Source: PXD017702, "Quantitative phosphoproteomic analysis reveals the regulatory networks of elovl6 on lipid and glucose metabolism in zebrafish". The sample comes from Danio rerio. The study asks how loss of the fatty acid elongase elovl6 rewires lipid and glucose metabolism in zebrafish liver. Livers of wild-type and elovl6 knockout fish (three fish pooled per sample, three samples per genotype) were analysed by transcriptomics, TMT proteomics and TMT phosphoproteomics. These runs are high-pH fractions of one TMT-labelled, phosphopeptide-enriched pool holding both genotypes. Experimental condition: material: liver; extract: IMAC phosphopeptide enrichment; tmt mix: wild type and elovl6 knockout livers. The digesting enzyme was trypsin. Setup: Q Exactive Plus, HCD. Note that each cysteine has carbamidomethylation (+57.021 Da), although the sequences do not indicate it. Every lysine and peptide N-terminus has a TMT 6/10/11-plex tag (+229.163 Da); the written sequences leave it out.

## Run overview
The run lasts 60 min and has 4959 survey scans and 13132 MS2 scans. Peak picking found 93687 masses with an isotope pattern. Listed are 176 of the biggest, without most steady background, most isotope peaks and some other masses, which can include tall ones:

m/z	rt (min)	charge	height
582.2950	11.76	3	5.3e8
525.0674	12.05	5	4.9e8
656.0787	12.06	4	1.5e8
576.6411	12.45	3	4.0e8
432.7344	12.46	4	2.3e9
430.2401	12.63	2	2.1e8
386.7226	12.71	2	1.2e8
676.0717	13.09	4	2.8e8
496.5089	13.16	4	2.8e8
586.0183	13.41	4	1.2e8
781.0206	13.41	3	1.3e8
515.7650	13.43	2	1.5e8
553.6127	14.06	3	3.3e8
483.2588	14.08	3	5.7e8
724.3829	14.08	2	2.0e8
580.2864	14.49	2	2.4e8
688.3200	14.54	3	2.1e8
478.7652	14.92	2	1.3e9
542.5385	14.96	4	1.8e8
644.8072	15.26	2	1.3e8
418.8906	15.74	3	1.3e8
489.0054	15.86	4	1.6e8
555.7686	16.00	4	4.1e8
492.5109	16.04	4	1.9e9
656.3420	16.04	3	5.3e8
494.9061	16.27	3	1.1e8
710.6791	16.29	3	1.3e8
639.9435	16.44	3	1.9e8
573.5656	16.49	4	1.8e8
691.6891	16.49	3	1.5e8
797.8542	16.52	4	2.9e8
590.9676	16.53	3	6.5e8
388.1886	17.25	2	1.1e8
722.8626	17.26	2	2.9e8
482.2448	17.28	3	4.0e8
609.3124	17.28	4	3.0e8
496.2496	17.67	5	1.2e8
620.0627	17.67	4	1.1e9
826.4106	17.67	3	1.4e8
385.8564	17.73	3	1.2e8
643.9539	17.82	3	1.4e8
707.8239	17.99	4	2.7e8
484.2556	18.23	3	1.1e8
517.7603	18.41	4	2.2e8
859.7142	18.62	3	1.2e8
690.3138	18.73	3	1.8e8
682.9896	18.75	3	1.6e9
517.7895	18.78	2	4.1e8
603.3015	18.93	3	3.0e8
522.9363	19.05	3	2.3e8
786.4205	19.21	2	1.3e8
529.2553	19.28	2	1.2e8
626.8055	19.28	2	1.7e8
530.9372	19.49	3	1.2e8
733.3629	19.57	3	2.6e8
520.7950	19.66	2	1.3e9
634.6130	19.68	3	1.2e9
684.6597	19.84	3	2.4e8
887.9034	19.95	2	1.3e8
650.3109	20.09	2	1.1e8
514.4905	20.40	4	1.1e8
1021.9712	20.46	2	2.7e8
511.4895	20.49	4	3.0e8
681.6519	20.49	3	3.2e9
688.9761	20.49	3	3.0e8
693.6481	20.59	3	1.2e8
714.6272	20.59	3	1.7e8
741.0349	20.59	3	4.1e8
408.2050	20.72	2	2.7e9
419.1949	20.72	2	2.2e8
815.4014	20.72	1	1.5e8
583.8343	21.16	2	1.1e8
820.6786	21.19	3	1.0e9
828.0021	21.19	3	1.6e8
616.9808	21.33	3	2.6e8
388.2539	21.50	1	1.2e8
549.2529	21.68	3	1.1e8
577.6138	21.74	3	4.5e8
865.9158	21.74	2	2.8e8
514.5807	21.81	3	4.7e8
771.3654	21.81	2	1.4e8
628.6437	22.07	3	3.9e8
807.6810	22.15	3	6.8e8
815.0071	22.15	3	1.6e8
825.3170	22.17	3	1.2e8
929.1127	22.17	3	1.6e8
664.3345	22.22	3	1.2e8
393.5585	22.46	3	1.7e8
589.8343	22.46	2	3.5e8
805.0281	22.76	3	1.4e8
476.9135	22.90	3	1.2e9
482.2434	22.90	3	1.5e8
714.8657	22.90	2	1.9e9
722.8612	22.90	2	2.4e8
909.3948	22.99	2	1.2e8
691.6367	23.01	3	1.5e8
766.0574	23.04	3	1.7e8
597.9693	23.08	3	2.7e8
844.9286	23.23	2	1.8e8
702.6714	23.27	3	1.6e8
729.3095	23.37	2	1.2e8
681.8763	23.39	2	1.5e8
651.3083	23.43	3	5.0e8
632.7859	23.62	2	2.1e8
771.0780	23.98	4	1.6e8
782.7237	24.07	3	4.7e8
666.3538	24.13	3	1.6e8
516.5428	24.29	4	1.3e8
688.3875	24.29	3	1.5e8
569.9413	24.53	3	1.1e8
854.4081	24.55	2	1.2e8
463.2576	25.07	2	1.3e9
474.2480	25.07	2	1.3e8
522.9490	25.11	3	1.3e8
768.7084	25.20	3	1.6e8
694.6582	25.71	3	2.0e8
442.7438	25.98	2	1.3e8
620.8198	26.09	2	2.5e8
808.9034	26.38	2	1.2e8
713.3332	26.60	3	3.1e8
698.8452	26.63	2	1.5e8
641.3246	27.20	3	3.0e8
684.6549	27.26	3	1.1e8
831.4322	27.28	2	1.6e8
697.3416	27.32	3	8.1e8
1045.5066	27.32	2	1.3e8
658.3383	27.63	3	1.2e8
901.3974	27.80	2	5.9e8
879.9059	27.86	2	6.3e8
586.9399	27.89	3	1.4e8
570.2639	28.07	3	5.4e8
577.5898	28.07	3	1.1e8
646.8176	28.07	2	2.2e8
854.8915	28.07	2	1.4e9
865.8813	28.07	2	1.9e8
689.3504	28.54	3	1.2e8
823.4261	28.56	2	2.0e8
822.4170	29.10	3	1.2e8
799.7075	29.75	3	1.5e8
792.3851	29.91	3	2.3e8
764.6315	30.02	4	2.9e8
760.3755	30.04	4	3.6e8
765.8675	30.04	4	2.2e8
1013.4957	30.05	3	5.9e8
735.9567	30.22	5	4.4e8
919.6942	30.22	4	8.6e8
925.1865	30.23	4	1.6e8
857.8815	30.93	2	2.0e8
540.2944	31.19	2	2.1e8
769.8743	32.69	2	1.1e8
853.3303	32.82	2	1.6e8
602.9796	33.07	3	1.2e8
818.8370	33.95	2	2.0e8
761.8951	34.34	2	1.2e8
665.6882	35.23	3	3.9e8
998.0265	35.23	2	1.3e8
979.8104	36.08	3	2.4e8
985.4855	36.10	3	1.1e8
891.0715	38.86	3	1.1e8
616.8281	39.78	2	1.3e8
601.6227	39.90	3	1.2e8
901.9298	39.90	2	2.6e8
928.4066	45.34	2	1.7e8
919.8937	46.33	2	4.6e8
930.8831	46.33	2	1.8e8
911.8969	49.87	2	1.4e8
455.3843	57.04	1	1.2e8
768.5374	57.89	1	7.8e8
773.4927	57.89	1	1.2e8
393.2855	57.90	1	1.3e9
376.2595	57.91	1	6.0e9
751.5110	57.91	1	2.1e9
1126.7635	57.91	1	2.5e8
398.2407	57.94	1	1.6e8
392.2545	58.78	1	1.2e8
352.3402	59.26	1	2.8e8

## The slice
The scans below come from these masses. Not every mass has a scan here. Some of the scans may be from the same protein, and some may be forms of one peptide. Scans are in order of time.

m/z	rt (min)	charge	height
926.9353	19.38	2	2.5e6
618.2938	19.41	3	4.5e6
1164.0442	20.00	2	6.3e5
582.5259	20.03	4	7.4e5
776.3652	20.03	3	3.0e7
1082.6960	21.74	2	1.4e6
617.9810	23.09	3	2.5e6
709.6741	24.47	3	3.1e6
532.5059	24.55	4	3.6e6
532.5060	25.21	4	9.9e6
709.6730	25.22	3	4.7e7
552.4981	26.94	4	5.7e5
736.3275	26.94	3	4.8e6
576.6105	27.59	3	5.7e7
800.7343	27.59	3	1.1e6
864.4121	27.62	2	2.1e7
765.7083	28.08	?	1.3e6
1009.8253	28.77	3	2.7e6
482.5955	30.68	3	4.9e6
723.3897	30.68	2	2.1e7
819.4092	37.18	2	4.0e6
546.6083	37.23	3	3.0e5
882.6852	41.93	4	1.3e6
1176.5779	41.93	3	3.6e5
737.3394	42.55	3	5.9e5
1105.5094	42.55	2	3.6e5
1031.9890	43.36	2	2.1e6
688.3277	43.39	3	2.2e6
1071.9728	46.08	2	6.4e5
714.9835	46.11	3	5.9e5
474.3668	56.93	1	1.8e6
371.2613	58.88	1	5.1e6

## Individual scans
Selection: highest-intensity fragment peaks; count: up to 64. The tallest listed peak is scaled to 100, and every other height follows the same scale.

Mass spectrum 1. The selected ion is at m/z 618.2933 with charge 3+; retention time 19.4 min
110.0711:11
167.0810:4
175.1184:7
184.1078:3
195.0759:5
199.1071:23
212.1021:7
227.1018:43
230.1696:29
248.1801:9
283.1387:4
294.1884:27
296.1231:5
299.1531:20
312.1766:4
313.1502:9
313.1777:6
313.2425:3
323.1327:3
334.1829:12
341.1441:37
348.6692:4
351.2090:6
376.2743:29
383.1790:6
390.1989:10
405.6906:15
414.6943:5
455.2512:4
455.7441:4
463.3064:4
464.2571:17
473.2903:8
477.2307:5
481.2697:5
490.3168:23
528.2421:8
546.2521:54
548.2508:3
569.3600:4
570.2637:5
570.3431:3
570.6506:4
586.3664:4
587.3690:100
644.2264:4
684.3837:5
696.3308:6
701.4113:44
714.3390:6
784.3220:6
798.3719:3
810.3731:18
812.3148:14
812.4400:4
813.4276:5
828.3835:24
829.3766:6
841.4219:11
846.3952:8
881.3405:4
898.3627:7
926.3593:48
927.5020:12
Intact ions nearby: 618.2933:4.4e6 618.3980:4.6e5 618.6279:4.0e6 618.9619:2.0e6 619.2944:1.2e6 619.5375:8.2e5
Annotation:
376.2743,y1 +K
490.3168,y2 +N
587.3690,y3 +P
294.1884,y3^2+
701.4113,y4 +N
351.2090,y4^2+
927.5020,y6 +PE
464.2571,y6^2+
390.1989,b1 +C
477.2307,b2 +S
644.2264,b3 +S(+79.97)
812.3148,b5 +PA
926.3593,b6 +N
473.2903,y2-NH3
569.3600,y3-H2O
570.3431,y3-NH3
684.3837,y4-NH3
812.4400,y5-H2O
813.4276,y5-NH3
455.2512,y6-H2O^2+
455.7441,y6-NH3^2+
546.2521,b3-H3PO4
714.3390,b5-H3PO4
828.3835,b6-H3PO4
784.3220,a5
898.3627,a6
184.1078,int. NP-CO
199.1071,int. PE-CO
212.1021,int. NP
227.1018,int. PE
283.1387,int. PAN
323.1327,int. NPE-H2O
341.1441,int. NPE
230.1696,tag ion
Interpretation: CSS(+79.97)PANPENPNK (high, 98%)
From: Serine/threonine-protein phosphatase 6 regulatory subunit 2 isoform X1 (ppp6r2b, A0AC58HWN3)

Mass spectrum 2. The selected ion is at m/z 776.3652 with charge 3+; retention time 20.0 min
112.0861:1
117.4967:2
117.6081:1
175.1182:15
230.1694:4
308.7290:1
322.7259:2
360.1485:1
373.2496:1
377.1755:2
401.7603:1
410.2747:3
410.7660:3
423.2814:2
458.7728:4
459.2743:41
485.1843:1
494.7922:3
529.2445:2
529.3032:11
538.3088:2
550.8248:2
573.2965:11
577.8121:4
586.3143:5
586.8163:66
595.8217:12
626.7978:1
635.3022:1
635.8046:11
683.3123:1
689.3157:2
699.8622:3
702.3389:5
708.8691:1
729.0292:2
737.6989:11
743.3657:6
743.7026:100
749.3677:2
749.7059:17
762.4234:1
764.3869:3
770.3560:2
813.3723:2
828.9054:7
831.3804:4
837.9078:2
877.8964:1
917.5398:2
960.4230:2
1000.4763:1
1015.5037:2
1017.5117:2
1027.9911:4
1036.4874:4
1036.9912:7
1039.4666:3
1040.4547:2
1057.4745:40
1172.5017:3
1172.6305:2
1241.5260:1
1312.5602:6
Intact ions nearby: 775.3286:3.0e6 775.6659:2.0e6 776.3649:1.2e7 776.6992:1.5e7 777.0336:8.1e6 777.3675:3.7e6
Annotation:
175.1182,y1 +R
377.1755,y3 +SD
573.2965,y5 +PV
702.3389,y6 +E
831.3804,y7 +E
960.4230,y8 +E
1057.4745,y9 +P
529.2445,y9^2+
1172.5017,y10 +D
322.7259,b2^2+ +GK
373.2496,b3^2+ +T
401.7603,b4^2+ +G
917.5398,b5 +D
459.2743,b5^2+
494.7922,b6^2+ +A
635.8046,b8^2+ +S(+79.97)D
813.3723,b11^2+ +PEE
877.8964,b12^2+ +E
360.1485,y3-NH3
1039.4666,y9-H2O
1040.4547,y9-NH3
1241.5260,y11-H3PO4
1312.5602,y12-H3PO4
529.3032,b7-H3PO4^2+
1172.6305,b8-H3PO4
586.8163,b8-H3PO4^2+
626.7978,b8-H2O^2+
699.8622,b10-H3PO4^2+
764.3869,b11-H3PO4^2+
828.9054,b12-H3PO4^2+
1027.9911,b16-H3PO4^2+
743.7026,p-H3PO4^3+
770.3560,p-H2O^3+
485.1843,int. PEEE
112.0861,imm. R-NH3
230.1694,tag ion
Interpretation: GKTGDAS(+79.97)DPEEEPVSDR (high, 99%)
From: Serine/threonine-protein phosphatase 6 regulatory subunit 3 isoform X1 (ppp6r3, A0AC58IUF1)

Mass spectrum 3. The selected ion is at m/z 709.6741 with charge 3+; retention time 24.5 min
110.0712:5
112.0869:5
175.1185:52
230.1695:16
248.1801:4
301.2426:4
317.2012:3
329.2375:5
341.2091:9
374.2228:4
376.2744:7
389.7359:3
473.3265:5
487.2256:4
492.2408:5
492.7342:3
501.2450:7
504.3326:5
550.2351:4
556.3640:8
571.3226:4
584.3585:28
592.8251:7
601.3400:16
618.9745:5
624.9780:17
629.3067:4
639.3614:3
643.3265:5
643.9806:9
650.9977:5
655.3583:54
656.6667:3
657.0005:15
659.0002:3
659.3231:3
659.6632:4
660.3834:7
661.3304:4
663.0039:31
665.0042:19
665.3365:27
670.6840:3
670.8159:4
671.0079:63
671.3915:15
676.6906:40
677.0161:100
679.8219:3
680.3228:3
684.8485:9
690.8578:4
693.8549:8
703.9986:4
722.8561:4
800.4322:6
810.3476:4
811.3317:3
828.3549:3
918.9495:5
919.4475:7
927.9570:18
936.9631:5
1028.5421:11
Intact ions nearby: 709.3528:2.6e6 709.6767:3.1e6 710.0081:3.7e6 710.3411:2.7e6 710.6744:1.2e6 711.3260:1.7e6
Annotation:
175.1185,y1 +R
550.2351,y8^2+
329.2375,b1 +V
556.3640,b4 +GGL
671.3915,b5 +D
800.4322,b6 +E
1028.5421,b8 +ID
592.8251,b9^2+ +R
693.8549,b11^2+ +SD
643.3265,y5-H3PO4
501.2450,y8-H3PO4^2+
679.8219,y11-H3PO4^2+
684.8485,b11-H2O^2+
927.9570,b15-H3PO4^2+
301.2426,a1
677.0161,p-H3PO4^3+
703.9986,p-NH3^3+
112.0869,imm. R-NH3
230.1695,tag ion
680.3228,y11-H3PO4^2+ 13C
Interpretation: VGGLDEIDRSDS(+79.97)RQDR (medium, 65%) / VGGLDEIDRS(+79.97)DSRQDR (very low, 30%)
The doubt is over which residue is modified.
From: Somatostatin receptor type 2 (sstr2a, E7FDL0)

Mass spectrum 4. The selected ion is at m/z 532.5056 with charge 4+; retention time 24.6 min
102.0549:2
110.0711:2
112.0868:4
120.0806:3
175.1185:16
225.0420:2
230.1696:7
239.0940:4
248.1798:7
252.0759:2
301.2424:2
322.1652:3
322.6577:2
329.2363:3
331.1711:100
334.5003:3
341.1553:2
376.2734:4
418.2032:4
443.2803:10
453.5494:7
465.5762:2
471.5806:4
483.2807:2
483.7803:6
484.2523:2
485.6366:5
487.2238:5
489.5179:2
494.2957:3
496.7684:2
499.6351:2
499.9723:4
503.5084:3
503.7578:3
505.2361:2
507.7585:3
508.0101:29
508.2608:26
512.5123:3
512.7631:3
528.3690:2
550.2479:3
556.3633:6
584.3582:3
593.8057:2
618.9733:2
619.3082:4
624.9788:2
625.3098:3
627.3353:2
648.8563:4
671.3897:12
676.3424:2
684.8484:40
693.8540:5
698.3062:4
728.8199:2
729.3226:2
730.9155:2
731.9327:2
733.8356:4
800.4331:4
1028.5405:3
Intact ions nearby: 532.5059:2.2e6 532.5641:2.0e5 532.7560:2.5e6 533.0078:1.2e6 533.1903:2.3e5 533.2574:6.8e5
Annotation:
175.1185,y1 +R
418.2032,y3 +QD
331.1711,y5^2+ +SR
329.2363,b1 +V
443.2803,b3 +GG
556.3633,b4 +L
671.3897,b5 +D
800.4331,b6 +E
1028.5405,b8 +ID
733.8356,b11^2+ +RS(+79.97)D
322.1652,y5-H2O^2+
322.6577,y5-NH3^2+
627.3353,b10-H3PO4^2+
684.8484,b11-H3PO4^2+
301.2424,a1
528.3690,a4
508.0101,p-H3PO4^4+
487.2238,int. DSRQ
102.0549,imm. E
112.0868,imm. R-NH3
230.1696,tag ion
508.2608,p-H3PO4^4+ 13C
Interpretation: VGGLDEIDRS(+79.97)DSRQDR (fairly high, 95%)
From: Somatostatin receptor type 2 (sstr2a, E7FDL0)

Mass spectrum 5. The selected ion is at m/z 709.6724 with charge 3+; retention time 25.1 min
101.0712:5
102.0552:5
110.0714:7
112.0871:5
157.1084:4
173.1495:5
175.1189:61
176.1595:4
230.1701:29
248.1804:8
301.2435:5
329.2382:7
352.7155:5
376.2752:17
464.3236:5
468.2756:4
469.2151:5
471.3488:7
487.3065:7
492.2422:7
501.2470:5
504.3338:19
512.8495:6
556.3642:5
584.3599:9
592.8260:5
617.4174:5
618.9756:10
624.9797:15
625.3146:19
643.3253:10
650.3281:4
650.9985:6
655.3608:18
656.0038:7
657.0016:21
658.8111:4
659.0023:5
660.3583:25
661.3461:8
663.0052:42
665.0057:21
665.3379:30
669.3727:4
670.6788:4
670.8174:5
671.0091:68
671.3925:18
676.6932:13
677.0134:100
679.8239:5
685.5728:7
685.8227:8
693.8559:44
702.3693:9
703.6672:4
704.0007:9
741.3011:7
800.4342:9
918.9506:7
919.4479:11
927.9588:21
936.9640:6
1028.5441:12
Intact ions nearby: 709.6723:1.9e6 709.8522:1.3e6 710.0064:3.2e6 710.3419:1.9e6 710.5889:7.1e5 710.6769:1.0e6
Same neutral mass as scan 4, at another charge. A modification may sit on another residue here, which would move the fragments between the two sites. Recurring here: scan 4's b1, b4, b5, b6, b8 and y1.
Annotation:
175.1189,y1 +R
741.3011,y5
329.2382,b1 +V
556.3642,b4 +GGL
671.3925,b5 +D
800.4342,b6 +E
1028.5441,b8 +ID
592.8260,b9^2+ +R
693.8559,b11^2+ +SD
157.1084,y1-H2O
643.3253,y5-H3PO4
501.2470,y8-H3PO4^2+
679.8239,y11-H3PO4^2+
927.9588,b15-H3PO4^2+
301.2435,a1
677.0134,p-H3PO4^3+
703.6672,p-H2O^3+
704.0007,p-NH3^3+
101.0712,imm. Q
102.0552,imm. E
112.0871,imm. R-NH3
230.1701,tag ion
Interpretation: VGGLDEIDRSDS(+79.97)RQDR (high, 98%)
From: Somatostatin receptor type 2 (sstr2a, E7FDL0)

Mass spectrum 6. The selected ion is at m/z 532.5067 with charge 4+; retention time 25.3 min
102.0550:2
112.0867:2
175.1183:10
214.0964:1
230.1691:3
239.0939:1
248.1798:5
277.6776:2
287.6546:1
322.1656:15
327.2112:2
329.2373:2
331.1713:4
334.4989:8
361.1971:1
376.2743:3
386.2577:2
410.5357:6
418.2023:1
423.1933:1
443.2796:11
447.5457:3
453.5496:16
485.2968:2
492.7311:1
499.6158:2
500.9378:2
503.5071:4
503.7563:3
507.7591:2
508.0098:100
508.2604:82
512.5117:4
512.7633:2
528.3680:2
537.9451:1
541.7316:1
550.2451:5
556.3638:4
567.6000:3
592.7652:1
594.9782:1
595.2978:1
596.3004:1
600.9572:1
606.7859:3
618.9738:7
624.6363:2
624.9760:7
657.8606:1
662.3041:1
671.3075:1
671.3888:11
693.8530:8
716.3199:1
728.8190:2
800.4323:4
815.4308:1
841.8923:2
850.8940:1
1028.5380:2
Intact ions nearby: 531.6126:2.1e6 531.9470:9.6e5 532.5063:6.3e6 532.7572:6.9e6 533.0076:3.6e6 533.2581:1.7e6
Same neutral mass as scan 5, in a different charge state and at about the same time. The peaks in common include that scan's b1, b4, b5, b6, b8, b11^2+ and y1.
Annotation:
175.1183,y1 +R
418.2023,y3 +QD
287.6546,y4^2+ +R
329.2373,b1 +V
386.2577,b2 +G
443.2796,b3 +G
556.3638,b4 +L
671.3888,b5 +D
800.4323,b6 +E
1028.5380,b8 +ID
693.8530,b11^2+ +RSD
322.1656,y5-H3PO4^2+
423.1933,y7-H3PO4^2+
850.8940,y15-H3PO4^2+
528.3680,a4
508.0098,p-H3PO4^4+
102.0550,imm. E
112.0867,imm. R-NH3
230.1691,tag ion
508.2604,p-H3PO4^4+ 13C
Interpretation: VGGLDEIDRSDS(+79.97)RQDR (fairly high, 85%) / VGGLDEIDRS(+79.97)DSRQDR (very low, 10%)
The doubt is over which residue is modified.
From: Somatostatin receptor type 2 (sstr2a, E7FDL0)

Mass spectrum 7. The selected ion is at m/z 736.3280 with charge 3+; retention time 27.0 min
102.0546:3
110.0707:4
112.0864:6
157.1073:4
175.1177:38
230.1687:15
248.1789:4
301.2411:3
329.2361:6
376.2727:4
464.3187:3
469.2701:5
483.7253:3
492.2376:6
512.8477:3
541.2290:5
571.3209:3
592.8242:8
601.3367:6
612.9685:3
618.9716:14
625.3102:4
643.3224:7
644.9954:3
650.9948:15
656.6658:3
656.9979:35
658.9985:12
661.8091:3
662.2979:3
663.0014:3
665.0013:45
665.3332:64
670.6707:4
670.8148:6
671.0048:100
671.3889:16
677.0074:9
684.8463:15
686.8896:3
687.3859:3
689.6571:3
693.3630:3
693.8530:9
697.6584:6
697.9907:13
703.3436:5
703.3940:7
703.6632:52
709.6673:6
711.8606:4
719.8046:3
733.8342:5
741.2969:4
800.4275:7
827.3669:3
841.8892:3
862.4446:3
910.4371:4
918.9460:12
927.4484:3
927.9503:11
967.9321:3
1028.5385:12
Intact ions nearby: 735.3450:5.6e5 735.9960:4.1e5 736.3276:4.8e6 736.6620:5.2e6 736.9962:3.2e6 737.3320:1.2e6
Relative to scan 6, the neutral mass is about 79.96 Da heavier. Shared peaks include that scan's b1, b5, b6, b8 and y1. Moved by the same mass, divided by the ion's charge: scan 6's b11^2+ to 733.8342.
Annotation:
175.1177,y1 +R
741.2969,y5
329.2361,b1 +V
671.3889,b5
800.4275,b6 +E
1028.5385,b8 +ID
592.8242,b9^2+ +R
733.8342,b11^2+ +S(+79.97)D
157.1073,y1-H2O
643.3224,y5-H3PO4
541.2290,y8-H3PO4^2+
719.8046,y11-H3PO4^2+
684.8463,b11-H3PO4^2+
967.9321,b15-H3PO4^2+
301.2411,a1
703.6632,p-H3PO4^3+
102.0546,imm. E
112.0864,imm. R-NH3
230.1687,tag ion
Interpretation: VGGLDEIDRS(+79.97)DS(+79.97)RQDR (high, 99%)
From: Somatostatin receptor type 2 (sstr2a, E7FDL0)

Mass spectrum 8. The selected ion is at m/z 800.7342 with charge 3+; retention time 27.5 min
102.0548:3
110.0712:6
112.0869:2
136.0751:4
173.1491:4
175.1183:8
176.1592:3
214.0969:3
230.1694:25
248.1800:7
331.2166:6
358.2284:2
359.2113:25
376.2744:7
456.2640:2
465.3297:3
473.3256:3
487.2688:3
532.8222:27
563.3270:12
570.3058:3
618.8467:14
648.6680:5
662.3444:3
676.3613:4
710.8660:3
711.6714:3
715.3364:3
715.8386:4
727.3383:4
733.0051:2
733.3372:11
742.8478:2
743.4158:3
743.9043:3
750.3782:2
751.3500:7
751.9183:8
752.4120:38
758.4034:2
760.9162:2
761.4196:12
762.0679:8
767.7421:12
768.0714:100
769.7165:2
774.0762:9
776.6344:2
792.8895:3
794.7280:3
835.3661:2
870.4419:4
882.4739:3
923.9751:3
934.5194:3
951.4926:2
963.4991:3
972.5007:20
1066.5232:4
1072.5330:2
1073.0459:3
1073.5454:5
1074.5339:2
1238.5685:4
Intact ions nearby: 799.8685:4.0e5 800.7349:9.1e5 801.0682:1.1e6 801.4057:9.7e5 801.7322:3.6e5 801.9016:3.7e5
Annotation:
175.1183,y1 +R
563.3270,y5
532.8222,y8^2+ +GSK
618.8467,y10^2+ +GD
676.3613,y11^2+ +D
359.2113,b1 +E
456.2640,b2 +P
882.4739,b6
710.8660,y12-H3PO4^2+
751.3500,y12-NH3^2+
923.9751,y16-H3PO4^2+
972.5007,y17-H3PO4^2+
951.4926,b7-H3PO4
1066.5232,b8-H3PO4
1238.5685,b10-H3PO4
870.4419,b13-H3PO4^2+
331.2166,a1
768.0714,p-H3PO4^3+
794.7280,p-H2O^3+
102.0548,imm. E
112.0869,imm. R-NH3
230.1694,tag ion
Interpretation: EPPTLDS(+79.97)DGDGSKPPPPR (fairly high, 90%)
From: Uncharacterized protein (LOC110439911, A0AC58G2E8)

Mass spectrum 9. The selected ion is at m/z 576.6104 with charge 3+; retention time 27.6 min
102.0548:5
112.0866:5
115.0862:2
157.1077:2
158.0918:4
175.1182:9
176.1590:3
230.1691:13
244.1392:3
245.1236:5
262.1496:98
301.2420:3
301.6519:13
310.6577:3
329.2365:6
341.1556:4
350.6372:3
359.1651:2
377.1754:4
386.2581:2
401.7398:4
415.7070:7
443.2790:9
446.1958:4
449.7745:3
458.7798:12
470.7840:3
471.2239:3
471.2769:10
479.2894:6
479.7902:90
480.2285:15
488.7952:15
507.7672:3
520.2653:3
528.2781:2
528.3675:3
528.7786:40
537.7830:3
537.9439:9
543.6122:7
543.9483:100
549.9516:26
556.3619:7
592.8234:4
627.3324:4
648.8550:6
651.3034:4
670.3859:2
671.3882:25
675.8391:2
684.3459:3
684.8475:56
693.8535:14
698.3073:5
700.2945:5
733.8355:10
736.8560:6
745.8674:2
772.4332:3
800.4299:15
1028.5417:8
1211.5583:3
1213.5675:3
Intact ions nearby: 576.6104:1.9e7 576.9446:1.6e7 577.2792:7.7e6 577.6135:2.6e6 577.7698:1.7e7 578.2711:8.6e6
Compared with scan 4, the neutral mass is about 399.18 Da lighter. Recurring here: scan 4's b1, b3, b4, b5, b6, b8, b11^2+ and y1.
Annotation:
175.1182,y1 +R
262.1496,y2 +S
377.1754,y3 +D
350.6372,y5^2+ +RS(+79.97)
700.2945,y12^2+
329.2365,b1 +V
386.2581,b2 +G
443.2790,b3 +G
556.3619,b4 +L
671.3882,b5 +D
800.4299,b6 +E
1028.5417,b8 +ID
592.8234,b9^2+ +R
733.8355,b11^2+ +S(+79.97)D
157.1077,y1-H2O
158.0918,y1-NH3
244.1392,y2-H2O
245.1236,y2-NH3
359.1651,y3-H2O
446.1958,y4-H3PO4
301.6519,y5-H3PO4^2+
415.7070,y7-H3PO4^2+
480.2285,y8-H3PO4^2+
651.3034,y12-H3PO4^2+
627.3324,b10-H3PO4^2+
684.8475,b11-H3PO4^2+
301.2420,a1
528.3675,a4
772.4332,a6
543.9483,p-H3PO4^3+
102.0548,imm. E
112.0866,imm. R-NH3
230.1691,tag ion
Interpretation: VGGLDEIDRS(+79.97)DSR (high, 99%)
From: Somatostatin receptor type 2 (sstr2a, E7FDL0)

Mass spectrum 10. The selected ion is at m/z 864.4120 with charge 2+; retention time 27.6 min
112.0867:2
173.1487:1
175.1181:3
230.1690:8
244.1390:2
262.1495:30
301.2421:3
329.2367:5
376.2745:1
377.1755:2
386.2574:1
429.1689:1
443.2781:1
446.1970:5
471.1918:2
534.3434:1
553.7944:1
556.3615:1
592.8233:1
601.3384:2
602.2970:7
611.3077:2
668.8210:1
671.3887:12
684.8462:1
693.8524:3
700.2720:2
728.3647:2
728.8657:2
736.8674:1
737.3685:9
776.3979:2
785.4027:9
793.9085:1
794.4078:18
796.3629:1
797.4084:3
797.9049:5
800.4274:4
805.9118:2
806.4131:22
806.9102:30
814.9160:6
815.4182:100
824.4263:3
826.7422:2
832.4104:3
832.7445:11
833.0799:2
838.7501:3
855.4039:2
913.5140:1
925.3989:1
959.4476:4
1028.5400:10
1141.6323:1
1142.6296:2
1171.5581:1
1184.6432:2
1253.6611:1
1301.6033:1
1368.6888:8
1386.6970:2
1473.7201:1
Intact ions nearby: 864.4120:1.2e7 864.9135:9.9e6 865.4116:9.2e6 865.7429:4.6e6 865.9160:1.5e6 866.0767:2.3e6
The same neutral mass as scan 9, at another charge and at about the same time. Recurring here: scan 9's b4, b5, b6, b8, b9^2+, y1, y2 and y3.
Annotation:
175.1181,y1 +R
262.1495,y2 +S
377.1755,y3 +D
700.2720,y5 +RS(+79.97)
329.2367,b1 +V
386.2574,b2 +G
443.2781,b3 +G
556.3615,b4 +L
671.3887,b5 +D
800.4274,b6 +E
913.5140,b7 +I
1028.5400,b8 +D
1184.6432,b9 +R
592.8233,b9^2+
244.1390,y2-H2O
446.1970,y4-H3PO4
602.2970,y5-H3PO4
959.4476,y8-H3PO4
1301.6033,y12-H3PO4
1253.6611,b10-H3PO4
1368.6888,b11-H3PO4
684.8462,b11-H3PO4^2+
728.3647,b12-H3PO4^2+
301.2421,a1
815.4182,p-H3PO4^2+
855.4039,p-H2O^2+
112.0867,imm. R-NH3
230.1690,tag ion
728.8657,b12-H3PO4^2+ 13C
Interpretation: VGGLDEIDRS(+79.97)DSR (high, 98%)
From: Somatostatin receptor type 2 (sstr2a, E7FDL0)

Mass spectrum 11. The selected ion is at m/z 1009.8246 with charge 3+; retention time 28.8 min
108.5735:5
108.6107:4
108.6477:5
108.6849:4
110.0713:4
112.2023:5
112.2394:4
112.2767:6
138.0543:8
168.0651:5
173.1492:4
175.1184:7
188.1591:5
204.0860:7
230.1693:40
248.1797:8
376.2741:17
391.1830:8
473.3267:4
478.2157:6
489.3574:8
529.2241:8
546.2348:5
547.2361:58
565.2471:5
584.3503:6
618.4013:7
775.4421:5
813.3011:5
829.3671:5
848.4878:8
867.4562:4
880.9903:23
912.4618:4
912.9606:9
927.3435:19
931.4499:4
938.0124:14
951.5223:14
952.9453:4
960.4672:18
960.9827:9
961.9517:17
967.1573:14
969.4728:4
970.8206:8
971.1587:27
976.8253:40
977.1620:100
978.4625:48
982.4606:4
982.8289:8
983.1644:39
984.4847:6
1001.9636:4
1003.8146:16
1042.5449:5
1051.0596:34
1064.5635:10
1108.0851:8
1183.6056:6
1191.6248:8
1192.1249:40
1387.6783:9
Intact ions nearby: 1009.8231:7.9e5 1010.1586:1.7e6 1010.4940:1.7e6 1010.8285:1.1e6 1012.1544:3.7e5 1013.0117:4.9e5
Annotation:
376.2741,y1 +K
489.3574,y2 +L
618.4013,y3 +E
848.4878,y5 +TE
1064.5635,y7 +SE
775.4421,y9^2+ +KQ
880.9903,y11^2+ +PN
938.0124,y12^2+ +N
1051.0596,y14^2+ +PE
927.3435,b6
1042.5449,y14-NH3^2+
1183.6056,y17-H2O^2+
829.3671,b6-H3PO4
977.1620,p-H3PO4^3+
1003.8146,p-H2O^3+
230.1693,tag ion
Interpretation: CS(+79.97)SPAN(+0.98)PENPNKQSETEELK (fairly high, 90%)
From: Serine/threonine-protein phosphatase 6 regulatory subunit 2 isoform X1 (ppp6r2b, A0AC58HWN3)

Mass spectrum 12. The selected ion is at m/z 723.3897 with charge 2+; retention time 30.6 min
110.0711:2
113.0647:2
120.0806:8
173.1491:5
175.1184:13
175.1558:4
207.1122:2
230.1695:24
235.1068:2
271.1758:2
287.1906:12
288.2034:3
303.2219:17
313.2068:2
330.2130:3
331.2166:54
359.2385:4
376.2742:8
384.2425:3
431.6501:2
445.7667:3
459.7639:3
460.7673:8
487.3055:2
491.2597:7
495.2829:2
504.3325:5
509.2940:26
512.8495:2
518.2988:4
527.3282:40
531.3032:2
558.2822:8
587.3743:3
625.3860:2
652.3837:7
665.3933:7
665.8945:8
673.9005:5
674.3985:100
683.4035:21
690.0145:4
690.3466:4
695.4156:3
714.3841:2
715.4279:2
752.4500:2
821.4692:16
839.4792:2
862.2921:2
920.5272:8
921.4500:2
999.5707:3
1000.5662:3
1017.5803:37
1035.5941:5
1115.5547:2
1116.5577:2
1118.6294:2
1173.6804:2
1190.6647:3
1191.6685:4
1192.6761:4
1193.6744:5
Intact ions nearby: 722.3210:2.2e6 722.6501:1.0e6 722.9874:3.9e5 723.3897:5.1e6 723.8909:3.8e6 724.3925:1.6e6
Annotation:
175.1184,y1 +R
288.2034,y2 +L
359.2385,y3 +A
527.3282,y5 +PA
921.4500,y9
1115.5547,y11 +PP
558.2822,y11^2+
331.2166,b1 +T
752.4500,b6
271.1758,y2-NH3
695.4156,y7-H3PO4
920.5272,y10-H3PO4
460.7673,y10-H3PO4^2+
1017.5803,y11-H3PO4
509.2940,y11-H3PO4^2+
821.4692,b7-H3PO4
1173.6804,b11-H3PO4
303.2219,a1
674.3985,p-H3PO4^2+
714.3841,p-H2O^2+
230.1695,tag ion
1116.5577,y11 13C
Interpretation: TPPGAVS(+79.97)PAALR (high, 99%)
From: F-box only protein 42 isoform X1 (fbxo42, A0AC58IDV4)

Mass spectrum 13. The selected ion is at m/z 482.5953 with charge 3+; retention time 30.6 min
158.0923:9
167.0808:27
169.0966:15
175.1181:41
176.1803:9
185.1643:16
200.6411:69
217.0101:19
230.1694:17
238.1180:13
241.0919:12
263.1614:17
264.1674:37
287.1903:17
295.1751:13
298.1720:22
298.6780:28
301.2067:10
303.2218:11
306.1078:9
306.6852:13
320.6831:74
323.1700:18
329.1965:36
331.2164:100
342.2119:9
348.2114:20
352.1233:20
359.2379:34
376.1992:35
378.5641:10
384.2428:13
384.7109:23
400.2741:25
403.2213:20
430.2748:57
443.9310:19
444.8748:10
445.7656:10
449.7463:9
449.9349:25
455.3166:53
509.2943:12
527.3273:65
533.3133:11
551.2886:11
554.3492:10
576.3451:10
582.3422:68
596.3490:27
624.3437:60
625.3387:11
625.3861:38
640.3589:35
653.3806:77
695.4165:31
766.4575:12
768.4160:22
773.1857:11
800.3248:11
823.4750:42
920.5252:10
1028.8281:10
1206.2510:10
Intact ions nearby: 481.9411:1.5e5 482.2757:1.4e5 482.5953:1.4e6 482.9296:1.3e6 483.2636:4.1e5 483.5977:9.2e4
The same neutral mass as scan 12, in a different charge state and at about the same time. Recurring here: that scan's b1, y1, y3 and y5.
Annotation:
175.1181,y1 +R
359.2379,y3 +AL
430.2748,y4 +A
527.3273,y5 +P
264.1674,y5^2+
331.2164,b1 +T
582.3422,b4 +PPG
653.3806,b5 +A
158.0923,y1-NH3
342.2119,y3-NH3
596.3490,y6-H3PO4
298.6780,y6-H3PO4^2+
695.4165,y7-H3PO4
348.2114,y7-H3PO4^2+
766.4575,y8-H3PO4
823.4750,y9-H3PO4
920.5252,y10-H3PO4
509.2943,y11-H3PO4^2+
303.2218,a1
400.2741,a2
554.3492,a4
625.3861,a5
449.9349,p-H3PO4^3+
169.0966,int. PA
323.1700,int. PPGA
230.1694,tag ion
Interpretation: TPPGAVS(+79.97)PAALR (high, 99%)
From: F-box only protein 42 isoform X1 (fbxo42, A0AC58IDV4)

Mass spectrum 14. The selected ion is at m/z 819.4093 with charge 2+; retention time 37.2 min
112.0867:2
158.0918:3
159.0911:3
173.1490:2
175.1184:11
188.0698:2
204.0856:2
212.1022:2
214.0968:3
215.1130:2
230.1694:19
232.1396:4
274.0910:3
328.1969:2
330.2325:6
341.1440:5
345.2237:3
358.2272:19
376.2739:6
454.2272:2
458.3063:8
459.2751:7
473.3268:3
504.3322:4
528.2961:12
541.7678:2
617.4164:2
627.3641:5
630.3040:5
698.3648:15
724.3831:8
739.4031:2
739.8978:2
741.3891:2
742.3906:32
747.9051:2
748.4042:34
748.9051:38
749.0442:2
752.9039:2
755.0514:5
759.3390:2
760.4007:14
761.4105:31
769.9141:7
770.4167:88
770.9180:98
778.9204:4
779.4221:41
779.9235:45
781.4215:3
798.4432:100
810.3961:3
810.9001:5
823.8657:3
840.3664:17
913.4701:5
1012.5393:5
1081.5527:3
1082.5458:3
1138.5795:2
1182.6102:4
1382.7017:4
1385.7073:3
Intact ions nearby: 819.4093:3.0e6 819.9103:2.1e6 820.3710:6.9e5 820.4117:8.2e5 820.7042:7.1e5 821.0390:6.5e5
Annotation:
175.1184,y1 +R
232.1396,y2 +G
345.2237,y3 +L
458.3063,y4 +L
798.4432,y7 +PNE
913.4701,y8 +D
1012.5393,y9 +V
358.2272,b1 +Q
459.2751,b2 +T
840.3664,b5 +S(+79.97)VD
158.0918,y1-NH3
215.1130,y2-NH3
328.1969,y3-NH3
781.4215,y7-NH3
1081.5527,y10-H3PO4
1182.6102,y11-H3PO4
528.2961,b3-H3PO4
627.3641,b4-H3PO4
742.3906,b5-H3PO4
330.2325,a1
770.4167,p-H3PO4^2+
810.3961,p-H2O^2+
810.9001,p-NH3^2+
212.1022,int. PN
341.1440,int. PNE
454.2272,int. PNEL
112.0867,imm. R-NH3
230.1694,tag ion
770.9180,p-H3PO4^2+ 13C
Interpretation: QTS(+79.97)VDPNELLGR (high, 99%)
From: Myc target 1b (myct1b, E7FG94)

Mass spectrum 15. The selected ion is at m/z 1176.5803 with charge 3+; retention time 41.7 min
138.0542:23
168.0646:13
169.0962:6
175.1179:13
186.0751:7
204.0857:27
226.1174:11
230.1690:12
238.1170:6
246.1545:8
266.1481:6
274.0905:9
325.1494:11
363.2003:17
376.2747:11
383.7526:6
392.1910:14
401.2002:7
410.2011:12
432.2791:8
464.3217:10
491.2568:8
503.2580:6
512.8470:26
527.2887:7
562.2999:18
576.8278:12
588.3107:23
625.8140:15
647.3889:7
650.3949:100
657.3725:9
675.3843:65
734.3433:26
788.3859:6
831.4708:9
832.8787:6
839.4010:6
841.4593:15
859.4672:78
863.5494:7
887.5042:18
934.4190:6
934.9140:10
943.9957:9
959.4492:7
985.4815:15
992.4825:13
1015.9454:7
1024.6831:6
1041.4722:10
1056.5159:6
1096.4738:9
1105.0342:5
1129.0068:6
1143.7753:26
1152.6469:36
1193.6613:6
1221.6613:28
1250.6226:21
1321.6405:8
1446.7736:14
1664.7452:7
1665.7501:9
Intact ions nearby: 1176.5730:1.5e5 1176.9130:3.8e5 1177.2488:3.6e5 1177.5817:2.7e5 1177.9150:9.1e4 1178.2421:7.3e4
Annotation:
175.1179,y1 +R
246.1545,y2 +A
650.3949,y6
985.4815,y9 +PAS(+79.97)
1056.5159,y10 +A
1250.6226,y12 +PP
625.8140,y12^2+
1041.4722,y21^2+
562.2999,b4
675.3843,b5 +L
859.4672,b7 +PS
1221.6613,b11
1446.7736,b13 +PQ
887.5042,y9-H3PO4
1152.6469,y12-H3PO4
576.8278,y12-H3PO4^2+
992.4825,y21-H3PO4^2+
1105.0342,y23-H3PO4^2+
657.3725,b5-H2O
841.4593,b7-H2O
647.3889,a5
831.4708,a7
1193.6613,a11
169.0962,int. PA
226.1174,int. PQ
266.1481,int. PPA
363.2003,int. PPPA
410.2011,int. PGPSA
491.2568,int. PPAPQ
588.3107,int. PPPAPQ
230.1690,tag ion
Interpretation: ASSSLPSPPPAPQPGPSAPSGT(+79.97)PPAPAS(+79.97)PPPIAR (low, 55%) / ASSSLPSPPPAPQPGPSAPS(+79.97)GTPPAPAS(+79.97)PPPIAR (very low, 20%) / ASSSLPSPPPAPQPGPS(+79.97)APSGTPPAPAS(+79.97)PPPIAR (very low, 15%)
The doubt is over which residue is modified.
From: F-box only protein 42 isoform X1 (fbxo42, A0AC58IDV4)

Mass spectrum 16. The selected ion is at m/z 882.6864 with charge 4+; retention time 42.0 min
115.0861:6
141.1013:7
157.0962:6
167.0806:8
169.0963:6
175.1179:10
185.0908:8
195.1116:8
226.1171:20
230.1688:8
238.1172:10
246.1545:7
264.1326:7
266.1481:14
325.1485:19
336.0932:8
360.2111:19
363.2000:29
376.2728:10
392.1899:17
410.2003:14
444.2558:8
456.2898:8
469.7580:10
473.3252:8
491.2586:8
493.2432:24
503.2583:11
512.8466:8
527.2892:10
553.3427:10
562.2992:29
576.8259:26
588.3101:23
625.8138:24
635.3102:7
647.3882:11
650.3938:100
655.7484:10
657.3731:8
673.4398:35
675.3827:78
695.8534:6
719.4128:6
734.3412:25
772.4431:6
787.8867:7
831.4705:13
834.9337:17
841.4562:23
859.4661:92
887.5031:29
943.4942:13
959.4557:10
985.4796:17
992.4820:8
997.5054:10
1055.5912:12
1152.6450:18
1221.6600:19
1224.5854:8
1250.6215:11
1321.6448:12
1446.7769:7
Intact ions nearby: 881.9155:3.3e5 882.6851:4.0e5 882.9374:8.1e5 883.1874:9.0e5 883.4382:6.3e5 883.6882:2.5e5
Annotation:
175.1179,y1 +R
246.1545,y2 +A
456.2898,y4 +PI
553.3427,y5 +P
650.3938,y6 +P
985.4796,y9 +PAS(+79.97)
493.2432,y9^2+
1250.6215,y12 +PPA
625.8138,y12^2+
562.2992,b4
675.3827,b5 +L
859.4661,b7 +PS
1221.6600,b11
1446.7769,b13 +PQ
719.4128,y7-H3PO4
360.2111,y7-H3PO4^2+
887.5031,y9-H3PO4
444.2558,y9-H3PO4^2+
1055.5912,y11-H3PO4
1152.6450,y12-H3PO4
576.8259,y12-H3PO4^2+
787.8867,y16-H3PO4^2+
992.4820,y21-H3PO4^2+
657.3731,b5-H2O
841.4562,b7-H2O
647.3882,a5
831.4705,a7
141.1013,int. PA-CO
157.0962,int. PS-CO
167.0806,int. PS-H2O
169.0963,int. PA
185.0908,int. PS
195.1116,int. PP
226.1171,int. PQ
266.1481,int. PPA
336.0932,int. GT(+79.97)P
363.2000,int. PPPA
410.2003,int. PGPSA
491.2586,int. PPAPQ
588.3101,int. PPPAPQ
230.1688,tag ion
Interpretation: ASSSLPSPPPAPQPGPSAPSGT(+79.97)PPAPAS(+79.97)PPPIAR (low, 60%) / ASSSLPSPPPAPQPGPSAPS(+79.97)GTPPAPAS(+79.97)PPPIAR (very low, 30%)
The doubt is over which residue is modified.
From: F-box only protein 42 isoform X1 (fbxo42, A0AC58IDV4)

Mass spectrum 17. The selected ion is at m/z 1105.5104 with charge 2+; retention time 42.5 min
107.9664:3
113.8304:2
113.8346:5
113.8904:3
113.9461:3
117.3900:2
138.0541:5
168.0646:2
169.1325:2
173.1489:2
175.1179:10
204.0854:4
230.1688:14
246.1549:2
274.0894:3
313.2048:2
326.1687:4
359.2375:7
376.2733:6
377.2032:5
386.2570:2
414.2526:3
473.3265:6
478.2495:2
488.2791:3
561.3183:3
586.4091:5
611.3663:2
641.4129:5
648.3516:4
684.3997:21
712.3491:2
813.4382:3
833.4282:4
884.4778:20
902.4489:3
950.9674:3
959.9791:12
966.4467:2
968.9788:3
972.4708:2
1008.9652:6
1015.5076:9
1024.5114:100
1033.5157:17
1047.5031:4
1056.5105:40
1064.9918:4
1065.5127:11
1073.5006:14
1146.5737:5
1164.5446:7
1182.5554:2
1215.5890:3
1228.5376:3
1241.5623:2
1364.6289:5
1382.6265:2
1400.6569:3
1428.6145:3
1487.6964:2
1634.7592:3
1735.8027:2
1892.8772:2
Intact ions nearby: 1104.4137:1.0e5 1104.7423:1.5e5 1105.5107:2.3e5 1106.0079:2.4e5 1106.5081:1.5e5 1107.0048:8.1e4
Annotation:
175.1179,y1 +R
246.1549,y2 +A
359.2375,y3 +L
488.2791,y4 +E
684.3997,y6 +PV
813.4382,y7 +E
884.4778,y8 +A
1146.5737,y10 +FD
377.2032,b1 +M(+15.99)
478.2495,b2 +T
712.3491,b4 +FS
1215.5890,y11-H3PO4
1487.6964,y14-H3PO4
1634.7592,y15-H3PO4
1735.8027,y16-H3PO4
414.2526,b2-CH4SO
561.3183,b3-CH4SO
648.3516,b4-CH4SO
833.4282,b6-CH4SO
966.4467,b7-H3PO4
1228.5376,b9-H3PO4
1428.6145,b11-H3PO4
1056.5105,p-H3PO4^2+
1073.5006,p-CH4SO^2+
326.1687,int. EPV
230.1688,tag ion
Interpretation: M(+15.99)TFSGQS(+79.97)FDAEPVELAR (high, 99%)
From: a variant or close relative of Phosphorylase b kinase regulatory subunit alpha, skeletal muscle isoform isoform X1 (phka1a, A0AC58G131)

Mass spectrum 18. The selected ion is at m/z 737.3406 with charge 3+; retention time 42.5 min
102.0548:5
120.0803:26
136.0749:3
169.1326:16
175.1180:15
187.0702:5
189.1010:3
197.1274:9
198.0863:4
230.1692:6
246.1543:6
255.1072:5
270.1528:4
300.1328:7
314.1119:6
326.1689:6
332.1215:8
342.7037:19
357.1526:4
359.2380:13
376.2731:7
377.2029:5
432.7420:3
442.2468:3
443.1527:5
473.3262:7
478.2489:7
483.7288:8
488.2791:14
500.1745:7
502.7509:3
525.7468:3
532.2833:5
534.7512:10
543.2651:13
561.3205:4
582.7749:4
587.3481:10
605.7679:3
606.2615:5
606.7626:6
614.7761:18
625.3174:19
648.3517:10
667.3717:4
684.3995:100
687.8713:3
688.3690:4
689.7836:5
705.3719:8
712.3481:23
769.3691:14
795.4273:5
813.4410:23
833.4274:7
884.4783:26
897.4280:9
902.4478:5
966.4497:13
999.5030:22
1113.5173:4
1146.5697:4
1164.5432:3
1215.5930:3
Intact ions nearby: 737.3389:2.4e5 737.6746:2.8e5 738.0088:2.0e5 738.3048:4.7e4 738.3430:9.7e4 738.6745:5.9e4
Same neutral mass as scan 17, in a different charge state and at about the same time. Recurring here: that scan's y1, y2, y3, y4, y6, y7, y8 and y10.
Annotation:
175.1180,y1 +R
246.1543,y2 +A
359.2380,y3 +L
488.2791,y4 +E
587.3481,y5 +V
684.3995,y6 +P
342.7037,y6^2+
813.4410,y7 +E
884.4783,y8 +A
999.5030,y9 +D
1146.5697,y10 +F
377.2029,b1 +M(+15.99)
478.2489,b2 +T
625.3174,b3 +F
712.3481,b4 +S
769.3691,b5 +G
897.4280,b6 +Q
667.3717,y6-NH3
795.4273,y7-H2O
1215.5930,y11-H3PO4
561.3205,b3-CH4SO
648.3517,b4-CH4SO
705.3719,b5-CH4SO
833.4274,b6-CH4SO
966.4497,b7-H3PO4
1113.5173,b8-H3PO4
169.1326,int. PV-CO
187.0702,int. DA
197.1274,int. PV
326.1689,int. EPV
102.0548,imm. E
120.0803,imm. F
230.1692,tag ion
Interpretation: M(+15.99)TFSGQS(+79.97)FDAEPVELAR (high, 99%)
From: a variant or close relative of Phosphorylase b kinase regulatory subunit alpha, skeletal muscle isoform isoform X1 (phka1a, A0AC58G131)

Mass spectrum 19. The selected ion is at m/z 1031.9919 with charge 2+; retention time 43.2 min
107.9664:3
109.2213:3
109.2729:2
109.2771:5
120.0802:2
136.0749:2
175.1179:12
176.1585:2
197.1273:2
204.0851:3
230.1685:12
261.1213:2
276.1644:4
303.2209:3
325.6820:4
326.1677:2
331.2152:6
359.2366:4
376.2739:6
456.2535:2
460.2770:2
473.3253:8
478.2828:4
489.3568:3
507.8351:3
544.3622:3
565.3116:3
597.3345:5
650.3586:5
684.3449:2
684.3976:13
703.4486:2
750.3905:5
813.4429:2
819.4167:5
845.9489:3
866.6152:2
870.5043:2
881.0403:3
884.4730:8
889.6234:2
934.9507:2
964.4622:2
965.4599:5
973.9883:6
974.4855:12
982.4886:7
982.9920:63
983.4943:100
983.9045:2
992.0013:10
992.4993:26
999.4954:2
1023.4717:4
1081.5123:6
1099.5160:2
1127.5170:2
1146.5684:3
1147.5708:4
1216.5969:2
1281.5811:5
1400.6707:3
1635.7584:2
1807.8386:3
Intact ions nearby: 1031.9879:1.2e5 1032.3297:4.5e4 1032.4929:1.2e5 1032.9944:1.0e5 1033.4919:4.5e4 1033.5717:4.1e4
Against scan 18, this peptide measures about 147.03 Da lighter. Recurring here: scan 18's y1, y3, y6, y7, y8, y9 and y10. Moved by the same mass: scan 18's b2 to 331.2152 (b1 here), b3 to 478.2828 (b2 here), b4 to 565.3116 (b3 here), b6 to 750.3905 (b5 here).
Annotation:
175.1179,y1 +R
359.2366,y3 +LA
684.3976,y6 +PVE
813.4429,y7 +E
884.4730,y8 +A
999.4954,y9 +D
1146.5684,y10 +F
331.2152,b1 +T
478.2828,b2 +F
565.3116,b3 +S
750.3905,b5 +GQ
1400.6707,y13-H3PO4
460.2770,b2-H2O
819.4167,b6-H3PO4
1081.5123,b8-H3PO4
1281.5811,b10-H3PO4
303.2209,a1
982.9920,p-H3PO4^2+
1023.4717,p-NH3^2+
326.1677,int. EPV
120.0802,imm. F
230.1685,tag ion
983.4943,p-H3PO4^2+ 13C
1147.5708,y10 13C
Interpretation: TFSGQS(+79.97)FDAEPVELAR (high, 99%)
From: Phosphorylase b kinase regulatory subunit alpha, skeletal muscle isoform isoform X1 (phka1a, A0AC58G131)

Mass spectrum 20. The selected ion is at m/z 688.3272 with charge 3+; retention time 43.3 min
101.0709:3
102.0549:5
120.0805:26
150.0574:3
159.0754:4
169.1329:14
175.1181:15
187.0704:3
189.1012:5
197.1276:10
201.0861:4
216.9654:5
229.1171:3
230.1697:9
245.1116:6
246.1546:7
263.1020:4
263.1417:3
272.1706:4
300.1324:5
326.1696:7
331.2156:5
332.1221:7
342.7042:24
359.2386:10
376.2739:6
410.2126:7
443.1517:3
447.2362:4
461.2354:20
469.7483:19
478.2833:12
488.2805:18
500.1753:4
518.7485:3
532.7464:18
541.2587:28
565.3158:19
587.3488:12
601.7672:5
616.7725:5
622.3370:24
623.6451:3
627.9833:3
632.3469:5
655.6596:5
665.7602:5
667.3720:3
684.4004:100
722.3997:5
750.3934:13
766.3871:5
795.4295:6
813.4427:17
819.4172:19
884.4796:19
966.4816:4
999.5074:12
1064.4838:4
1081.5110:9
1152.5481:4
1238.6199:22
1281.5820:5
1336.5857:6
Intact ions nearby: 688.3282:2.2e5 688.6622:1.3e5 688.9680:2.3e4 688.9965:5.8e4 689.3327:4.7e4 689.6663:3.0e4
Same neutral mass as scan 19, at another charge and at about the same time. The peaks in common include that scan's b3, b5, y1, y3, y6, y7, y8 and y9.
Annotation:
175.1181,y1 +R
246.1546,y2 +A
359.2386,y3 +L
488.2805,y4 +E
587.3488,y5 +V
684.4004,y6 +P
342.7042,y6^2+
813.4427,y7 +E
884.4796,y8 +A
999.5074,y9 +D
331.2156,b1 +T
478.2833,b2 +F
565.3158,b3 +S
622.3370,b4 +G
750.3934,b5 +Q
667.3720,y6-NH3
795.4295,y7-H2O
819.4172,b6-H3PO4
966.4816,b7-H3PO4
1081.5110,b8-H3PO4
1152.5481,b9-H3PO4
1281.5820,b10-H3PO4
722.3997,a5
655.6596,p-H3PO4^3+
159.0754,int. DA-CO
169.1329,int. PV-CO
187.0704,int. DA
197.1276,int. PV
201.0861,int. AE
229.1171,int. VE
263.1020,int. FD
326.1696,int. EPV
101.0709,imm. Q
102.0549,imm. E
120.0805,imm. F
230.1697,tag ion
Interpretation: TFSGQS(+79.97)FDAEPVELAR (high, 99%)
From: Phosphorylase b kinase regulatory subunit alpha, skeletal muscle isoform isoform X1 (phka1a, A0AC58G131)

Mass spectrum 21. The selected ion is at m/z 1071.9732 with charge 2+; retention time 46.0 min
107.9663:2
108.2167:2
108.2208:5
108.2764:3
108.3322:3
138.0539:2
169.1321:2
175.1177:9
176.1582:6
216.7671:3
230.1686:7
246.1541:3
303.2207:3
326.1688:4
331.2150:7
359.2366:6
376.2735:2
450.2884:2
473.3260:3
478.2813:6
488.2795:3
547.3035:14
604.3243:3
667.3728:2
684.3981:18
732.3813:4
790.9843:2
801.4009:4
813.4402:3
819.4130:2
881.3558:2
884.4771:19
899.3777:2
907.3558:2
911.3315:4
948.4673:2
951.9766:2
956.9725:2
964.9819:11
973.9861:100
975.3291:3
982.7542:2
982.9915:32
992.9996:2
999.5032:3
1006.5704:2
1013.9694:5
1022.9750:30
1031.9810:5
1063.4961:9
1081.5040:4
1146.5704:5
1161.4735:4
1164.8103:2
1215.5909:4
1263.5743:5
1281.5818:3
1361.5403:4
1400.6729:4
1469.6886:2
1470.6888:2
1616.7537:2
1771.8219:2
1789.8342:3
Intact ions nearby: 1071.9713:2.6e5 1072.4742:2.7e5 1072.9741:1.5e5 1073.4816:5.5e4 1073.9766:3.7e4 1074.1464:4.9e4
Compared with scan 19, this peptide measures about 79.96 Da heavier. Recurring here: that scan's b2, y1, y3, y6, y7, y8, y9 and y10.
Annotation:
175.1177,y1 +R
246.1541,y2 +A
359.2366,y3 +L
488.2795,y4 +E
684.3981,y6 +PV
813.4402,y7 +E
884.4771,y8 +A
999.5032,y9 +D
1146.5704,y10 +F
331.2150,b1 +T
478.2813,b2 +F
667.3728,y6-NH3
1215.5909,y11-H3PO4
1400.6729,y13-H3PO4
547.3035,b3-H3PO4
604.3243,b4-H3PO4
732.3813,b5-H3PO4
899.3777,b6-H3PO4
1161.4735,b8-H3PO4
1361.5403,b10-H3PO4
303.2207,a1
450.2884,a2
1022.9750,p-H3PO4^2+
326.1688,int. EPV
230.1686,tag ion
Interpretation: TFS(+79.97)GQS(+79.97)FDAEPVELAR (high, 99%)
From: Phosphorylase b kinase regulatory subunit alpha, skeletal muscle isoform isoform X1 (phka1a, A0AC58G131)

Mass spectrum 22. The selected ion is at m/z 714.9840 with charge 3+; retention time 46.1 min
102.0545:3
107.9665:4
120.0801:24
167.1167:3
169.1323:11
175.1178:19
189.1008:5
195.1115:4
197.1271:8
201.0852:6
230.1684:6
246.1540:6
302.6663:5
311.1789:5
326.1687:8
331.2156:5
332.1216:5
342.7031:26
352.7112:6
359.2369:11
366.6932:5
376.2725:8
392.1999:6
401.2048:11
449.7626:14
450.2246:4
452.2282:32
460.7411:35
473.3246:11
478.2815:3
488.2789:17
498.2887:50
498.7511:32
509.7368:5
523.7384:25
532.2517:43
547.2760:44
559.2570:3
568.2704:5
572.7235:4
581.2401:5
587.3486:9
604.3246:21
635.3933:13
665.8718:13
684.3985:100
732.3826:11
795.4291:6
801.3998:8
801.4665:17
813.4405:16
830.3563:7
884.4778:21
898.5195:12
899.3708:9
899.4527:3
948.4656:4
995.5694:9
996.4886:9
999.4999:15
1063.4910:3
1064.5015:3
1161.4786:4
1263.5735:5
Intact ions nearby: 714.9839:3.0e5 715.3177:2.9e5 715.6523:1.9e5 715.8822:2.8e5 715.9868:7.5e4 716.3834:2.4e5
The same neutral mass as scan 21, in a different charge state and at about the same time. Shared peaks include scan 21's y1, y2, y3, y4, y6, y7, y8 and y9.
Annotation:
175.1178,y1 +R
246.1540,y2 +A
359.2369,y3 +L
488.2789,y4 +E
587.3486,y5 +V
684.3985,y6 +P
342.7031,y6^2+
813.4405,y7 +E
884.4778,y8 +A
999.4999,y9 +D
331.2156,b1 +T
478.2815,b2 +F
830.3563,b5 +S(+79.97)GQ
795.4291,y7-H2O
604.3246,b4-H3PO4
732.3826,b5-H3PO4
899.3708,b6-H3PO4
1161.4786,b8-H3PO4
326.1687,int. EPV
102.0545,imm. E
120.0801,imm. F
230.1684,tag ion
Interpretation: TFS(+79.97)GQS(+79.97)FDAEPVELAR (high, 99%)
From: Phosphorylase b kinase regulatory subunit alpha, skeletal muscle isoform isoform X1 (phka1a, A0AC58G131)

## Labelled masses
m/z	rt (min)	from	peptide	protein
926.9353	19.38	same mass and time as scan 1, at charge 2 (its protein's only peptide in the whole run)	CSS(+79.97)PANPENPNK	ppp6r2b (rests on one peptide)
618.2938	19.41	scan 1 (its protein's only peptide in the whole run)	CSS(+79.97)PANPENPNK	ppp6r2b (rests on one peptide)
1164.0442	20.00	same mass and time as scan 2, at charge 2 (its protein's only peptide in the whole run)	GKTGDAS(+79.97)DPEEEPVSDR	ppp6r3 (rests on one peptide)
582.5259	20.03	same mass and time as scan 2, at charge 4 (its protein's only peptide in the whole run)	GKTGDAS(+79.97)DPEEEPVSDR	ppp6r3 (rests on one peptide)
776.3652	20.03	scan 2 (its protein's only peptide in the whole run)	GKTGDAS(+79.97)DPEEEPVSDR	ppp6r3 (rests on one peptide)
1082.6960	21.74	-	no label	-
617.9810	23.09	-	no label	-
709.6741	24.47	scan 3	VGGLDEIDRSDS(+79.97)RQDR (site uncertain)	sstr2a
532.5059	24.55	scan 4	VGGLDEIDRS(+79.97)DSRQDR	sstr2a
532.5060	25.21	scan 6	VGGLDEIDRSDS(+79.97)RQDR (site uncertain)	sstr2a
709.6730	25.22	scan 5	VGGLDEIDRSDS(+79.97)RQDR	sstr2a
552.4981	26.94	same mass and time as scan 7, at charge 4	VGGLDEIDRS(+79.97)DS(+79.97)RQDR	sstr2a
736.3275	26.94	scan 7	VGGLDEIDRS(+79.97)DS(+79.97)RQDR	sstr2a
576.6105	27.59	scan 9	VGGLDEIDRS(+79.97)DSR	sstr2a
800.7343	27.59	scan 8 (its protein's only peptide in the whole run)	EPPTLDS(+79.97)DGDGSKPPPPR	Uncharacterized protein (A0AC58G2E8) (rests on one peptide)
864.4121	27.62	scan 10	VGGLDEIDRS(+79.97)DSR	sstr2a
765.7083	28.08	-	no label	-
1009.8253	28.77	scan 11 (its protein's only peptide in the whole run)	CS(+79.97)SPAN(+0.98)PENPNKQSETEELK	ppp6r2b (rests on one peptide)
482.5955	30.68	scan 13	TPPGAVS(+79.97)PAALR	fbxo42
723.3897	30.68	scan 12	TPPGAVS(+79.97)PAALR	fbxo42
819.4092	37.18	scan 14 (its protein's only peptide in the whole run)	QTS(+79.97)VDPNELLGR	myct1b (rests on one peptide)
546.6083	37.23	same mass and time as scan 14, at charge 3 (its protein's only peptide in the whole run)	QTS(+79.97)VDPNELLGR	myct1b (rests on one peptide)
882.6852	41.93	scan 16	ASSSLPSPPPAPQPGPSAPSGT(+79.97)PPAPAS(+79.97)PPPIAR (site uncertain)	fbxo42
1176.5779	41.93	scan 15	ASSSLPSPPPAPQPGPSAPSGT(+79.97)PPAPAS(+79.97)PPPIAR (site uncertain)	fbxo42
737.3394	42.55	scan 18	M(+15.99)TFSGQS(+79.97)FDAEPVELAR	a variant or close relative of phka1a
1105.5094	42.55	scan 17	M(+15.99)TFSGQS(+79.97)FDAEPVELAR	a variant or close relative of phka1a
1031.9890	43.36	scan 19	TFSGQS(+79.97)FDAEPVELAR	phka1a
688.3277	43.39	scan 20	TFSGQS(+79.97)FDAEPVELAR	phka1a
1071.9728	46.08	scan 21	TFS(+79.97)GQS(+79.97)FDAEPVELAR	phka1a
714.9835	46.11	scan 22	TFS(+79.97)GQS(+79.97)FDAEPVELAR	phka1a
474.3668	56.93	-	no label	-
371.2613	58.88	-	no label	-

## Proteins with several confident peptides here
- Scans 1 and 11: 2 peptides of Serine/threonine-protein phosphatase 6 regulatory subunit 2 isoform X1 (ppp6r2b, A0AC58HWN3). These scans cover residues 740-759 of its 861 residues.
- Scans 3, 4, 5, 6, 7, 9 and 10: 2 peptides of Somatostatin receptor type 2 (sstr2a, E7FDL0). These scans cover residues 339-354 of its 379 residues.
- Scans 12, 13, 15 and 16: 2 peptides of F-box only protein 42 isoform X1 (fbxo42, A0AC58IDV4). These scans cover residues 475-486 and 494-527 of its 629 residues.
- Scans 17, 18, 19, 20, 21 and 22: 2 peptides of Phosphorylase b kinase regulatory subunit alpha, skeletal muscle isoform isoform X1 (phka1a, A0AC58G131) or of its close relatives.